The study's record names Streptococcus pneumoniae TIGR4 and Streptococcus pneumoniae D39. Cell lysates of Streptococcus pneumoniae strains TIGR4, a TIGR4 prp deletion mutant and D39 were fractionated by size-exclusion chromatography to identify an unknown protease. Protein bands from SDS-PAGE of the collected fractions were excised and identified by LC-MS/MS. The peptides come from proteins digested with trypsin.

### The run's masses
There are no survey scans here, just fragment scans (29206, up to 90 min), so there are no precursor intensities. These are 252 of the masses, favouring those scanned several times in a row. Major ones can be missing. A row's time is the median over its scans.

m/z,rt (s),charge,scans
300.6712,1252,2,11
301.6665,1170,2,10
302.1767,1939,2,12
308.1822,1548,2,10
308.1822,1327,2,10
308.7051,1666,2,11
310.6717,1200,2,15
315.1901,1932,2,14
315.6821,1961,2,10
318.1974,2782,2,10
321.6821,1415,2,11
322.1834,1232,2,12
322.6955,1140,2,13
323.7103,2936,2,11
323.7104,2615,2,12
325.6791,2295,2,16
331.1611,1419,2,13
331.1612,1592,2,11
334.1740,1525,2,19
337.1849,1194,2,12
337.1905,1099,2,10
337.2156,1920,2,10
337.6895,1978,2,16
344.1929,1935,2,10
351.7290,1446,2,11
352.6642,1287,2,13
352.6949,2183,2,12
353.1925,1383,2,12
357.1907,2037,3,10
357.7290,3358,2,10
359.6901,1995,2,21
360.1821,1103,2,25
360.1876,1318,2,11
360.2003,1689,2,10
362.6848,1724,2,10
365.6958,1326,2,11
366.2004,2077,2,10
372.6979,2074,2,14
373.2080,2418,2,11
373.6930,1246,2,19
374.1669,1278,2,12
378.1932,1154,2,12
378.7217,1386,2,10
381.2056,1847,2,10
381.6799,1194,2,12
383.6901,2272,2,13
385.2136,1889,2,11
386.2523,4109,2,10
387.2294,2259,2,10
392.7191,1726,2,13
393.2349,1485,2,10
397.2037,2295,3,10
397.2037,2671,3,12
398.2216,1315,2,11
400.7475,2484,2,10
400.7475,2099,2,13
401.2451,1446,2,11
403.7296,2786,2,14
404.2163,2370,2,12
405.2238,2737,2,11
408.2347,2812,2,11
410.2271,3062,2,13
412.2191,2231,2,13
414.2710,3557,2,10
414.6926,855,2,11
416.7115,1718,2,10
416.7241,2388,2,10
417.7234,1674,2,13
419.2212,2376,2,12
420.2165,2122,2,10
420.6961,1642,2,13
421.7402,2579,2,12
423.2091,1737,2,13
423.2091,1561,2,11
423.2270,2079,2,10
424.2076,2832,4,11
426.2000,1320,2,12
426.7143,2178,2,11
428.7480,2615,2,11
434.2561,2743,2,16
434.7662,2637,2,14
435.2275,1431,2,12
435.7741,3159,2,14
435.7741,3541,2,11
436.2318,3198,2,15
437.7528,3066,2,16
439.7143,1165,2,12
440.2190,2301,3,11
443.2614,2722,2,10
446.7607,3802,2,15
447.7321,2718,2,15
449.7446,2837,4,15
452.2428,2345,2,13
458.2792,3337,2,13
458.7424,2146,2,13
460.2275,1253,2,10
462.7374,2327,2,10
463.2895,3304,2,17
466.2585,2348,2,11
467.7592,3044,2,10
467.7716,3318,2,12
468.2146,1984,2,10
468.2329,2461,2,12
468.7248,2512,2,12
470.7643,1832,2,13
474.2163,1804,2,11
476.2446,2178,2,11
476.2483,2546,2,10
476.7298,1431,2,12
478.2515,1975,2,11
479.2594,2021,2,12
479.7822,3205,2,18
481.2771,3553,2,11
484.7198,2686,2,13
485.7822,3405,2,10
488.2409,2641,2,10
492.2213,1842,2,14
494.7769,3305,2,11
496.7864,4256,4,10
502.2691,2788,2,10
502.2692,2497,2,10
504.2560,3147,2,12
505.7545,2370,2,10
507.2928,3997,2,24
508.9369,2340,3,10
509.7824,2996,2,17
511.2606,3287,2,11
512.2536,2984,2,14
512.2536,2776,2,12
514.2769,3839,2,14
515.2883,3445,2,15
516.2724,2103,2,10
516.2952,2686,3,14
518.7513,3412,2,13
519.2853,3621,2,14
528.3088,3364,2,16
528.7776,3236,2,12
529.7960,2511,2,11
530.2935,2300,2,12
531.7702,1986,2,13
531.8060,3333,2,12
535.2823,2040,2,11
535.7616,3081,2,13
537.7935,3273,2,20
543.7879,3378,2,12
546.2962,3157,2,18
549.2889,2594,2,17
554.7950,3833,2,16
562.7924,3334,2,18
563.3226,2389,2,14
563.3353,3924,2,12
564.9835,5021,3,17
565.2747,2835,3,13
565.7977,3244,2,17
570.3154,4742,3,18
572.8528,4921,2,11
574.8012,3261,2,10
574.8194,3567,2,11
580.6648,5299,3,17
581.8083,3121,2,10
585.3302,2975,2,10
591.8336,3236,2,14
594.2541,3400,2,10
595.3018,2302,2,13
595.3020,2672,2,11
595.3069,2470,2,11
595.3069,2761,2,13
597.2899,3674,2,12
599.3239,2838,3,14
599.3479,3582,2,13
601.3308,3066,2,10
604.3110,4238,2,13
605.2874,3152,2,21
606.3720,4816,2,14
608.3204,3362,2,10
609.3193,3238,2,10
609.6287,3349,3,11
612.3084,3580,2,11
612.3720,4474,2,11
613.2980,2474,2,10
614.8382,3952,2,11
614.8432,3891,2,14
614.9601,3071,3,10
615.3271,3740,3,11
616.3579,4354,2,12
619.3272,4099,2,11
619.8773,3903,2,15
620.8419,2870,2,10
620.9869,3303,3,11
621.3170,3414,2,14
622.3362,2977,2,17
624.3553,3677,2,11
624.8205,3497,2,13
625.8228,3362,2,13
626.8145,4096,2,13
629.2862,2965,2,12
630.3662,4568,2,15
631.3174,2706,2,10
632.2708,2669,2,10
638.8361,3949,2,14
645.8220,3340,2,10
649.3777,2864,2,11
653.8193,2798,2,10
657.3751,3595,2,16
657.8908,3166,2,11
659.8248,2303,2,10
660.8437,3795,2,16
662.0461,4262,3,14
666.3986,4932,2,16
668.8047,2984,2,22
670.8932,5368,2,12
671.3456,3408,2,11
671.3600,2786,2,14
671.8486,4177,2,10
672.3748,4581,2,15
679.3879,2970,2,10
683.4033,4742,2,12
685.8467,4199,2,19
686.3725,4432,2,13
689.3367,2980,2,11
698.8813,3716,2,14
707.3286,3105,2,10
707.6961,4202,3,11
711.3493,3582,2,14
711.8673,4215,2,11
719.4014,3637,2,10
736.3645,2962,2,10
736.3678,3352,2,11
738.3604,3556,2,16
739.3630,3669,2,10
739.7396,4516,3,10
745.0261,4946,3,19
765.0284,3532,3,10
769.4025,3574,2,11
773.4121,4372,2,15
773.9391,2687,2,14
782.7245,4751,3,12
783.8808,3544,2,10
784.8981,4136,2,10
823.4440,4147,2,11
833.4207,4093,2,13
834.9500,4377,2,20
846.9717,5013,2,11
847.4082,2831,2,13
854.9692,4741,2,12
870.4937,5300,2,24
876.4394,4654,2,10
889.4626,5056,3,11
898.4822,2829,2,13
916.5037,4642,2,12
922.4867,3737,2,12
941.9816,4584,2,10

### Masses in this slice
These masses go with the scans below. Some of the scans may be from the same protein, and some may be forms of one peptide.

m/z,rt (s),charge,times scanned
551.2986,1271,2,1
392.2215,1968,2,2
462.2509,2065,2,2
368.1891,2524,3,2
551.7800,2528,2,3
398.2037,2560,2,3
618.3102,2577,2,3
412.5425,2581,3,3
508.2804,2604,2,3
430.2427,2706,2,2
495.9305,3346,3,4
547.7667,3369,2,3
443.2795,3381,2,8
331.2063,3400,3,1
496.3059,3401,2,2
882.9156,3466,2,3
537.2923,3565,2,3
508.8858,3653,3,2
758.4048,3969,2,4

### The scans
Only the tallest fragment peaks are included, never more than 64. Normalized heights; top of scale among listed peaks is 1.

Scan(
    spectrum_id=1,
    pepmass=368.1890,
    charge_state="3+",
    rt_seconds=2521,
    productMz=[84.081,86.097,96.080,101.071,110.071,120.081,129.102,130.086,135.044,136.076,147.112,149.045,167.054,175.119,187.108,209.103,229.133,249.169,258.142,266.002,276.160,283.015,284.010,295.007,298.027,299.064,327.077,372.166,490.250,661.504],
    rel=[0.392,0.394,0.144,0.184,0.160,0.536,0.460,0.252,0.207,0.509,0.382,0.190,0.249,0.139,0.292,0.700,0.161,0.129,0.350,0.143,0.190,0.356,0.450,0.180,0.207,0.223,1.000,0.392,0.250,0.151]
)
Interpreted peaks:
147.112 → y1 +K
276.160 → y2 +E
490.250 → y4 +DV
209.103 → b2 +AH
372.166 → b3 +Y
129.102 → y1-H2O
130.086 → y1-NH3
258.142 → y2-H2O
84.081 → K-NH3 immonium
86.097 → L/I immonium
110.071 → H immonium
136.076 → Y immonium
Peptide call: AHYLGADVEK, 0.99

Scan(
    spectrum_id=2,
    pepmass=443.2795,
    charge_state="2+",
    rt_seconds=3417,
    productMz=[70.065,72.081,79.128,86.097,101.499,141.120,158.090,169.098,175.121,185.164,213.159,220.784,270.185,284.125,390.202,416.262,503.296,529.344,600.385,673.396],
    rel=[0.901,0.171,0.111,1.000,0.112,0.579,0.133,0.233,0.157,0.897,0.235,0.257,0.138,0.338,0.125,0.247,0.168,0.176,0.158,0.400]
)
Interpreted peaks:
175.121 → y1 +R
390.202 → y3 +TN
503.296 → y4 +L
673.396 → y6 +GI
213.159 → b2 +LV
270.185 → b3 +G
158.090 → y1-NH3
185.164 → a2
72.081 → V immonium
86.097 → L/I immonium
Peptide call: LVGILTNR, 0.75

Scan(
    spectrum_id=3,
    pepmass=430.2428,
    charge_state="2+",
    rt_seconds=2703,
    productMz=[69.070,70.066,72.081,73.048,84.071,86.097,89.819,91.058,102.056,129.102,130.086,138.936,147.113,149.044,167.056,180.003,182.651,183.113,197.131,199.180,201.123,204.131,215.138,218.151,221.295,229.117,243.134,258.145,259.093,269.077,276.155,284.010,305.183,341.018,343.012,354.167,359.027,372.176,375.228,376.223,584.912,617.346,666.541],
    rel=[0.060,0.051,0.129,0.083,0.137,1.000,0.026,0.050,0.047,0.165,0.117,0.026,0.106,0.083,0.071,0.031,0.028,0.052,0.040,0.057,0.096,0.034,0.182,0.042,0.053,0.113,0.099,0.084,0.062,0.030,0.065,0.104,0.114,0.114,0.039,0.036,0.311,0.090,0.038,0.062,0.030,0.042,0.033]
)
Interpreted peaks:
147.113 → y1 +K
276.155 → y2 +E
375.228 → y3 +V
617.346 → y5 +EL
243.134 → b2 +IE
372.176 → b3 +E
129.102 → y1-H2O
130.086 → y1-NH3
258.145 → y2-H2O
354.167 → b3-H2O
215.138 → a2
201.123 → internal VE-CO
229.117 → internal VE
259.093 → internal EE
72.081 → V immonium
86.097 → L/I immonium
102.056 → E immonium
Peptide call: IEELVEK, 0.90

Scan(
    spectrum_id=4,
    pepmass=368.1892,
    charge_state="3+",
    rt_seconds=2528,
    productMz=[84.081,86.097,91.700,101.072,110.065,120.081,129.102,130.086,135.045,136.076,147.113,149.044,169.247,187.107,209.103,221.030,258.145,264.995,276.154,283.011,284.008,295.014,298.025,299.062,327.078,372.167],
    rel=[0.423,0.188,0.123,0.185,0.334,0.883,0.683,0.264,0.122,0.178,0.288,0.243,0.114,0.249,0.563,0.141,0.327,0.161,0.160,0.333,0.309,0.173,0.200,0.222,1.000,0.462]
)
Same precursor as scan 1 and at about the same time. Recurring here: that scan's b2, b3, y1 and y2.
Interpreted peaks:
147.113 → y1 +K
276.154 → y2 +E
209.103 → b2 +AH
372.167 → b3 +Y
129.102 → y1-H2O
130.086 → y1-NH3
258.145 → y2-H2O
84.081 → K-NH3 immonium
86.097 → L/I immonium
136.076 → Y immonium
Peptide call: AHYLGADVEK, 0.90

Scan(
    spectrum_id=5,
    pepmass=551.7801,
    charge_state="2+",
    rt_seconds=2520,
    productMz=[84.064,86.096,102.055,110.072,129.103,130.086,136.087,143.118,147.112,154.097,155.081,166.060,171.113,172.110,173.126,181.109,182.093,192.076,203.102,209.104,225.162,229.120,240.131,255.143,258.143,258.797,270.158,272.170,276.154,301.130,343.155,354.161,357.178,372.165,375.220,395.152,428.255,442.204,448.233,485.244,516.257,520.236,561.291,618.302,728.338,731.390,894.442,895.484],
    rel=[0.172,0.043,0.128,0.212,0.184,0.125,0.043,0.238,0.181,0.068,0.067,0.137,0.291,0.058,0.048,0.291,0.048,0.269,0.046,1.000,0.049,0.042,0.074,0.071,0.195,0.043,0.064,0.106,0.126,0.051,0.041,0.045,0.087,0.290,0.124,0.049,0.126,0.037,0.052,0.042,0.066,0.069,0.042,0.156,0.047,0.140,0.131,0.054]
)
Same neutral mass as scan 4, at another charge and at about the same time. The peaks in common include scan 4's b2, b3, y1 and y2.
Interpreted peaks:
147.112 → y1 +K
276.154 → y2 +E
375.220 → y3 +V
561.291 → y5 +AD
618.302 → y6 +G
731.390 → y7 +L
894.442 → y8 +Y
516.257 → y9++ +H
209.104 → b2 +AH
372.165 → b3 +Y
485.244 → b4 +L
728.338 → b7 +GAD
129.103 → y1-H2O
130.086 → y1-NH3
258.143 → y2-H2O
354.161 → b3-H2O
181.109 → a2
143.118 → internal LG-CO
171.113 → internal LG
301.130 → internal HY
86.096 → L/I immonium
102.055 → E immonium
110.072 → H immonium
Peptide call: AHYLGADVEK, 0.99

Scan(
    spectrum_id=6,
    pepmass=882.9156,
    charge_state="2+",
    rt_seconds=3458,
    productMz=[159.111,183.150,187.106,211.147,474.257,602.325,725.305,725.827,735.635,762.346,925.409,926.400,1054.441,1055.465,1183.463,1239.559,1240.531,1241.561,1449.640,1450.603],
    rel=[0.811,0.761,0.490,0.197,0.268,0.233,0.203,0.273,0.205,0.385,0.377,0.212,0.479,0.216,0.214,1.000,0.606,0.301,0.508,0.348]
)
Interpreted peaks:
474.257 → y4
602.325 → y5 +Q
762.346 → y6 +C[Carbamidomethyl]
925.409 → y7 +Y
1054.441 → y8 +E
1239.559 → y10 +GQ
1449.640 → y12 +PL
187.106 → b2 +SV
159.111 → a2
Peptide call: SVEPLGQEYC[Carbamidomethyl]QEVAR, 0.90

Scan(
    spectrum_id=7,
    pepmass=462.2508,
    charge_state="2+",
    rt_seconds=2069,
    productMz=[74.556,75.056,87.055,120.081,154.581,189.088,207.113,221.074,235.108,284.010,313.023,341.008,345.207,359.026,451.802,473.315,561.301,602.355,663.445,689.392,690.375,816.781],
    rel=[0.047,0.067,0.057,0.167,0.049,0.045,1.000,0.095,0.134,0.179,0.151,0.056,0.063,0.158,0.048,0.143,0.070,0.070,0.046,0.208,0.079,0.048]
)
Interpreted peaks:
473.315 → y4
602.355 → y5 +E
689.392 → y6 +S
345.207 → y6++
235.108 → b2 +SF
207.113 → a2
120.081 → F immonium
Peptide call: SFSEGLRK, 0.90

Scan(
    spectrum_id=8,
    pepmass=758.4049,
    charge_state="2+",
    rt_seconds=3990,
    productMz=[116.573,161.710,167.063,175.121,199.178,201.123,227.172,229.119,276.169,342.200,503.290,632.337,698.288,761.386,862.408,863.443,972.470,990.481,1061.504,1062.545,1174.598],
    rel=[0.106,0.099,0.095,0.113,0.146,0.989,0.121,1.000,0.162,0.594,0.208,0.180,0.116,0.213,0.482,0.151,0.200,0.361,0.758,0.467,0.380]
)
Interpreted peaks:
175.121 → y1 +R
276.169 → y2 +T
503.290 → y4 +NL
632.337 → y5 +E
761.386 → y6 +E
990.481 → y8 +QT
1061.504 → y9 +A
1174.598 → y10 +L
229.119 → b2 +DI
342.200 → b3 +I
972.470 → y8-H2O
201.123 → a2
Peptide call: DIILAQTEENLTR, 0.99

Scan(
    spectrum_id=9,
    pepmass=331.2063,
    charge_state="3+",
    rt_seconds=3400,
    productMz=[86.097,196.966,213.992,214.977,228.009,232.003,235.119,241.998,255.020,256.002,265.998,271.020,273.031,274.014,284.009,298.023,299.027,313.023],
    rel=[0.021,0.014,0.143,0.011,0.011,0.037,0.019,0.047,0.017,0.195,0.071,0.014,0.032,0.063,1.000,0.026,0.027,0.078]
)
Interpreted peaks:
86.097 → L/I immonium
Peptide call: LPHLTAAIR, 0.60

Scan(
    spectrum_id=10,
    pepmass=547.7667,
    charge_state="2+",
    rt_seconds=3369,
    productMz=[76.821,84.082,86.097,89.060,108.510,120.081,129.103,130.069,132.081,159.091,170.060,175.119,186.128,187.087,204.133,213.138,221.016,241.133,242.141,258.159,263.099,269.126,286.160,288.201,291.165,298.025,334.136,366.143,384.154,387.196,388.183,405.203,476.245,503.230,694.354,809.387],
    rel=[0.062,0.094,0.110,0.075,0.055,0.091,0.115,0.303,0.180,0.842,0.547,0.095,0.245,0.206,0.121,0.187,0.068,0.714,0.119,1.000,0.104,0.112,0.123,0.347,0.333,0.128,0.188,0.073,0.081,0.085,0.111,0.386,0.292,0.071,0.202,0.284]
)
Interpreted peaks:
204.133 → y2 +GK
291.165 → y3 +S
405.203 → y4 +N
476.245 → y5 +A
694.354 → y7 +FA
809.387 → y8 +D
286.160 → b2 +WV
129.103 → y1-H2O
387.196 → y4-H2O
388.183 → y4-NH3
258.159 → a2
263.099 → internal DF
334.136 → internal DFA
84.082 → K-NH3 immonium
120.081 → F immonium
159.091 → W immonium
Peptide call: WVDFAANSGK, 0.99

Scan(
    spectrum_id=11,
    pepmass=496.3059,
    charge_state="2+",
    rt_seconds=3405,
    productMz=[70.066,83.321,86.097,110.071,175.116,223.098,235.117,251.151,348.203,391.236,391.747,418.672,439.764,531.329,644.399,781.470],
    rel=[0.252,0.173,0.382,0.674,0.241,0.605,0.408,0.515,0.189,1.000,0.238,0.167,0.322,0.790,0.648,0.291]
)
Interpreted peaks:
175.116 → y1 +R
531.329 → y5
644.399 → y6 +L
781.470 → y7 +H
391.236 → y7++
439.764 → y8++ +P
348.203 → b3 +LPH
235.117 → internal PH
251.151 → internal HL
70.066 → P immonium
86.097 → L/I immonium
110.071 → H immonium
Peptide call: LPHLTAAIR, 0.99

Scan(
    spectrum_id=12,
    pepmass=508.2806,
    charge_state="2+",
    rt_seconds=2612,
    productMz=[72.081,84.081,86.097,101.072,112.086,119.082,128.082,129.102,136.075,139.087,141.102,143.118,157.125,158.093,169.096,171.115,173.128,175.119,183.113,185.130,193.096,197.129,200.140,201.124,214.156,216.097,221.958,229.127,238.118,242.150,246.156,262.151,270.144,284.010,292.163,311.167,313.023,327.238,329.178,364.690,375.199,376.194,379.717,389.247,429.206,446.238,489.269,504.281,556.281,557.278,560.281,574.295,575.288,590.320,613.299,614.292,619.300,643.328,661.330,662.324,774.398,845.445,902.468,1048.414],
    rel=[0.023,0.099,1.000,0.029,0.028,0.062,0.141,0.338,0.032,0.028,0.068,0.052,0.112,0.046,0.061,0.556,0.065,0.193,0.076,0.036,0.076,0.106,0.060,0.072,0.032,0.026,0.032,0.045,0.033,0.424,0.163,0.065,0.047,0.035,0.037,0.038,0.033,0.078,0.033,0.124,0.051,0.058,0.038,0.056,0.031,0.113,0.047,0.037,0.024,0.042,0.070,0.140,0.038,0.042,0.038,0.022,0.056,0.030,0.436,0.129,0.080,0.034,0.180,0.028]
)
Interpreted peaks:
175.119 → y1 +R
246.156 → y2 +A
375.199 → y3 +E
446.238 → y4 +A
574.295 → y5 +Q
661.330 → y6 +S
845.445 → y8 +AL
902.468 → y9 +G
171.115 → b2 +IG
242.150 → b3 +A
158.093 → y1-NH3
229.127 → y2-NH3
429.206 → y4-NH3
556.281 → y5-H2O
557.278 → y5-NH3
143.118 → a2
214.156 → a3
173.128 → internal LS-CO
183.113 → internal LS-H2O
185.130 → internal AL
201.124 → internal LS
216.097 → internal SQ
86.097 → L/I immonium
101.072 → Q immonium
112.086 → R-NH3 immonium
Peptide call: IGALSQAEAR, 0.99

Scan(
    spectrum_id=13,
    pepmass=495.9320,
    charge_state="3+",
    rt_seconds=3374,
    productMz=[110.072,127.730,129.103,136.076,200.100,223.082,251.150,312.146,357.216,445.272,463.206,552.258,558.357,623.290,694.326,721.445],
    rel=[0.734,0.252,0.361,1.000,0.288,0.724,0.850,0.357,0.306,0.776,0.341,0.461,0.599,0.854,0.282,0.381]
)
Interpreted peaks:
445.272 → y4
558.357 → y5 +L
552.258 → b5
623.290 → b6 +A
312.146 → b6++
694.326 → b7 +A
129.103 → y1-H2O
357.216 → y3-NH3
463.206 → b4-H2O
200.100 → internal AQ
110.072 → H immonium
136.076 → Y immonium
Peptide call: HQNTAAAAYLAQVK, 0.90

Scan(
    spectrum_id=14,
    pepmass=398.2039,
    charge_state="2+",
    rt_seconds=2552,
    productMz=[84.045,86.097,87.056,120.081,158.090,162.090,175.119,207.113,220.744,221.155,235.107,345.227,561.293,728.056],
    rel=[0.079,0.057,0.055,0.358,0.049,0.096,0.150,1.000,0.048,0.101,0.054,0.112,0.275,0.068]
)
Compared with scan 7, this peptide measures about 128.09 Da lighter. Recurring here: that scan's b2. Moved by the same mass: that scan's y4 to 345.227 (y3 here), y6 to 561.293 (y5 here).
Interpreted peaks:
175.119 → y1 +R
345.227 → y3 +GL
561.293 → y5 +SE
235.107 → b2 +SF
158.090 → y1-NH3
207.113 → a2
84.045 → E-H2O immonium
86.097 → L/I immonium
120.081 → F immonium
Peptide call: SFSEGLR, 0.80

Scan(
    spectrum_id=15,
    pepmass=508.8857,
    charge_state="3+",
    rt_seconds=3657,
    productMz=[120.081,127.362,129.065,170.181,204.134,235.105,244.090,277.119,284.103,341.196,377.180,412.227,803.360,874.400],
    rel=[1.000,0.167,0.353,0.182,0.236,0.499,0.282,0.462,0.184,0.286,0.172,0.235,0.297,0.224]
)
Interpreted peaks:
204.134 → y2 +GK
341.196 → y3 +H
412.227 → y4 +A
803.360 → y7 +DFE
874.400 → y8 +A
129.065 → b2 +AG
244.090 → b3 +D
277.119 → internal FE
120.081 → F immonium
Peptide call: AGDFEMADFEAHGK, 0.99

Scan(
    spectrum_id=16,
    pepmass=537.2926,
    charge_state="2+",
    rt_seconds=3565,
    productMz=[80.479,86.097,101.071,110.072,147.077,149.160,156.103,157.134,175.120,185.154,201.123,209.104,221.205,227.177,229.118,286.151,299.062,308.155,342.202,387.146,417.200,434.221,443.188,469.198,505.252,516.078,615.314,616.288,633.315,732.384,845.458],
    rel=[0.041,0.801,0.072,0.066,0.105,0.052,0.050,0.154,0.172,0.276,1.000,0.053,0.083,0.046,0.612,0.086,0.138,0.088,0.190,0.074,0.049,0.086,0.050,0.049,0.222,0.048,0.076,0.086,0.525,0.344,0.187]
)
Interpreted peaks:
175.120 → y1 +R
434.221 → y3 +MQ
505.252 → y4 +A
633.315 → y5 +Q
732.384 → y6 +V
845.458 → y7 +L
229.118 → b2 +DI
342.202 → b3 +L
286.151 → y2-NH3
616.288 → y5-NH3
201.123 → a2
227.177 → internal IL
86.097 → L/I immonium
101.071 → Q immonium
Peptide call: DILVQAMQR, 0.99

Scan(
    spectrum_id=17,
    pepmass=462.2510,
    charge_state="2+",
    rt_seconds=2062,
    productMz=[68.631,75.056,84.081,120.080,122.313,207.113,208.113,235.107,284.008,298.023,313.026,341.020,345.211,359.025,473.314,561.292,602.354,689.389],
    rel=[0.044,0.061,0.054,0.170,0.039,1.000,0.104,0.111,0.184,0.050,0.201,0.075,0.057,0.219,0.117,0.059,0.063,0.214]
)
Same precursor as scan 7 and at about the same time. The peaks in common include that scan's b2, y4, y5 and y6.
Interpreted peaks:
473.314 → y4
602.354 → y5 +E
689.389 → y6 +S
235.107 → b2 +SF
207.113 → a2
84.081 → K-NH3 immonium
120.080 → F immonium
Peptide call: SFSEGLRK, 0.90

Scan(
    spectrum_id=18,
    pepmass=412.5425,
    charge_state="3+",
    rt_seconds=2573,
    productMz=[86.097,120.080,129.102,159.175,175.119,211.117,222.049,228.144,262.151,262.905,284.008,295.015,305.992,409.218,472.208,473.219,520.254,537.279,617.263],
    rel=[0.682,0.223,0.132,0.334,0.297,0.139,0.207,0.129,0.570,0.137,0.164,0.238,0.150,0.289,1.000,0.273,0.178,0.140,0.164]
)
Interpreted peaks:
175.119 → y1 +R
262.151 → y2 +S
409.218 → y3 +F
537.279 → y4 +Q
228.144 → b2 +AR
472.208 → b4 +ED
520.254 → y4-NH3
211.117 → b2-NH3
86.097 → L/I immonium
120.080 → F immonium
Peptide call: AREDINQFSR, 0.99

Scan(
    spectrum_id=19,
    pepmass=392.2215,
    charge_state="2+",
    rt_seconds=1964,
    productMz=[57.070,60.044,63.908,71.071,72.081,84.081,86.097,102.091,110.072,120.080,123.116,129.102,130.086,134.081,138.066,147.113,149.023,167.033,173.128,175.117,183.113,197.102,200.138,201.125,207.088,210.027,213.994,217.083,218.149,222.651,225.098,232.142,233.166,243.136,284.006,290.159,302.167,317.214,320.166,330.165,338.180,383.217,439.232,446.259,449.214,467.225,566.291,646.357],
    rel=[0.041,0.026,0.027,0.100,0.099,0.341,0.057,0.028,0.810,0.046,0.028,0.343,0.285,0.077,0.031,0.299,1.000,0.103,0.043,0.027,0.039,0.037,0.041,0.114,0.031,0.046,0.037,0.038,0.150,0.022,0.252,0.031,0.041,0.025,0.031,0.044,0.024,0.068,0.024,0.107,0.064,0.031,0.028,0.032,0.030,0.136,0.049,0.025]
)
Interpreted peaks:
147.113 → y1 +K
218.149 → y2 +A
317.214 → y3 +V
446.259 → y4 +E
225.098 → b2 +HS
338.180 → b3 +I
467.225 → b4 +E
566.291 → b5 +V
129.102 → y1-H2O
130.086 → y1-NH3
200.138 → y2-H2O
201.125 → y2-NH3
207.088 → b2-H2O
449.214 → b4-H2O
197.102 → a2
439.232 → a4
383.217 → parent-H2O++
330.165 → internal SIE
60.044 → S immonium
72.081 → V immonium
84.081 → K-NH3 immonium
86.097 → L/I immonium
110.072 → H immonium
Peptide call: HSIEVAK, 0.99

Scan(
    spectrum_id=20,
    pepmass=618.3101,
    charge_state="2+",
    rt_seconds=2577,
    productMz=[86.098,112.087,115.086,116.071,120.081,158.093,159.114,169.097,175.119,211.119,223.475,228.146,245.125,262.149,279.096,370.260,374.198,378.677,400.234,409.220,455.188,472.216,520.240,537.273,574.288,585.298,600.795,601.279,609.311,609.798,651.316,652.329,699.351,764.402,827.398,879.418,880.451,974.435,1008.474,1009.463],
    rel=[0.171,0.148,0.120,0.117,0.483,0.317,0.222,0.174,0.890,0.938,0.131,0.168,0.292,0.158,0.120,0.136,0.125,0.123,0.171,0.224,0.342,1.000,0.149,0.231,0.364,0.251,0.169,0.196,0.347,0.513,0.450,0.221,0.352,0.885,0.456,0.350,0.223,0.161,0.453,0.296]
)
Same neutral mass as scan 18, in a different charge state and at about the same time. The peaks in common include scan 18's b2, b4, y1, y2, y3 and y4.
Interpreted peaks:
175.119 → y1 +R
262.149 → y2 +S
409.220 → y3 +F
537.273 → y4 +Q
651.316 → y5 +N
764.402 → y6 +I
879.418 → y7 +D
1008.474 → y8 +E
228.146 → b2 +AR
472.216 → b4 +ED
585.298 → b5 +I
699.351 → b6 +N
827.398 → b7 +Q
158.093 → y1-NH3
245.125 → y2-NH3
374.198 → y6-NH3++
574.288 → y9-NH3++
211.119 → b2-NH3
455.188 → b4-NH3
609.311 → parent-H2O++
609.798 → parent-NH3++
86.098 → L/I immonium
112.087 → R-NH3 immonium
120.081 → F immonium
Peptide call: AREDINQFSR, 0.99

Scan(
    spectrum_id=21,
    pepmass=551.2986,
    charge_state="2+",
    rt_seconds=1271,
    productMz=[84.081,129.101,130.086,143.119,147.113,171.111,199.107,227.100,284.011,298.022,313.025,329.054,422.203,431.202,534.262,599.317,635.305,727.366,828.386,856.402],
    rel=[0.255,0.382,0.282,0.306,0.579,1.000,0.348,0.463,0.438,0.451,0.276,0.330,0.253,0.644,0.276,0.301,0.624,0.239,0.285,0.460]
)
Interpreted peaks:
147.113 → y1 +K
599.317 → b5
727.366 → b6 +Q
856.402 → b7 +E
129.101 → y1-H2O
130.086 → y1-NH3
84.081 → K-NH3 immonium
Peptide call: IREAEQEVK, 0.99

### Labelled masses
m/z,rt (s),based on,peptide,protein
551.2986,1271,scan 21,IREAEQEVK,rny
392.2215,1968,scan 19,HSIEVAK,rny
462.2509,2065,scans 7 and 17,SFSEGLRK,"Oligoendopeptidase F, putative (A0A0H2ZPT7)"
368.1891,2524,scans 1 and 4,AHYLGADVEK,"Oligoendopeptidase F, putative (A0A0H2ZPT7)"
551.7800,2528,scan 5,AHYLGADVEK,"Oligoendopeptidase F, putative (A0A0H2ZPT7)"
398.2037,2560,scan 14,SFSEGLR (uncertain),"Oligoendopeptidase F, putative (A0A0H2ZPT7), if the peptide is right"
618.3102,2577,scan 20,AREDINQFSR,"Oligoendopeptidase F, putative (A0A0H2ZPT7)"
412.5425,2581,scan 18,AREDINQFSR,"Oligoendopeptidase F, putative (A0A0H2ZPT7)"
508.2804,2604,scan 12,IGALSQAEAR,rny
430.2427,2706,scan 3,IEELVEK,rny
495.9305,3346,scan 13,HQNTAAAAYLAQVK,"Oligoendopeptidase F, putative (A0A0H2ZPT7)"
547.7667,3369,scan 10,WVDFAANSGK,"Oligoendopeptidase F, putative (A0A0H2ZPT7)"
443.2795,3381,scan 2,LVGILTNR (uncertain),"guaB, if the peptide is right"
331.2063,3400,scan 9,LPHLTAAIR (uncertain),"Oligoendopeptidase F, putative (A0A0H2ZPT7), if the peptide is right"
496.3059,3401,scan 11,LPHLTAAIR,"Oligoendopeptidase F, putative (A0A0H2ZPT7)"
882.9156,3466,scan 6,SVEPLGQEYC[Carbamidomethyl]QEVAR,"Oligoendopeptidase F, putative (A0A0H2ZPT7)"
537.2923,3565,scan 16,DILVQAMQR,rny
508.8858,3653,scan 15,AGDFEMADFEAHGK,"Oligoendopeptidase F, putative (A0A0H2ZPT7)"
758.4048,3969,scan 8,DIILAQTEENLTR,rny

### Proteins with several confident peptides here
- Scans 1, 4, 5, 6, 7, 10, 11, 13, 15, 17, 18 and 20: 8 peptides of Oligoendopeptidase F, putative (SPD_1571, A0A0H2ZPT7). These scans cover residues 34-43, 128-136, 143-152, 173-186, 214-235, 324-338 and 344-353 of its 598 residues. Scans 9 and 14 may belong here too.
- Scans 3, 8, 12, 16, 19 and 21: 6 peptides of Ribonuclease Y (rny, Q04J36). These scans cover residues 164-186, 192-200, 209-217, 301-307 and 356-362 of its 537 residues.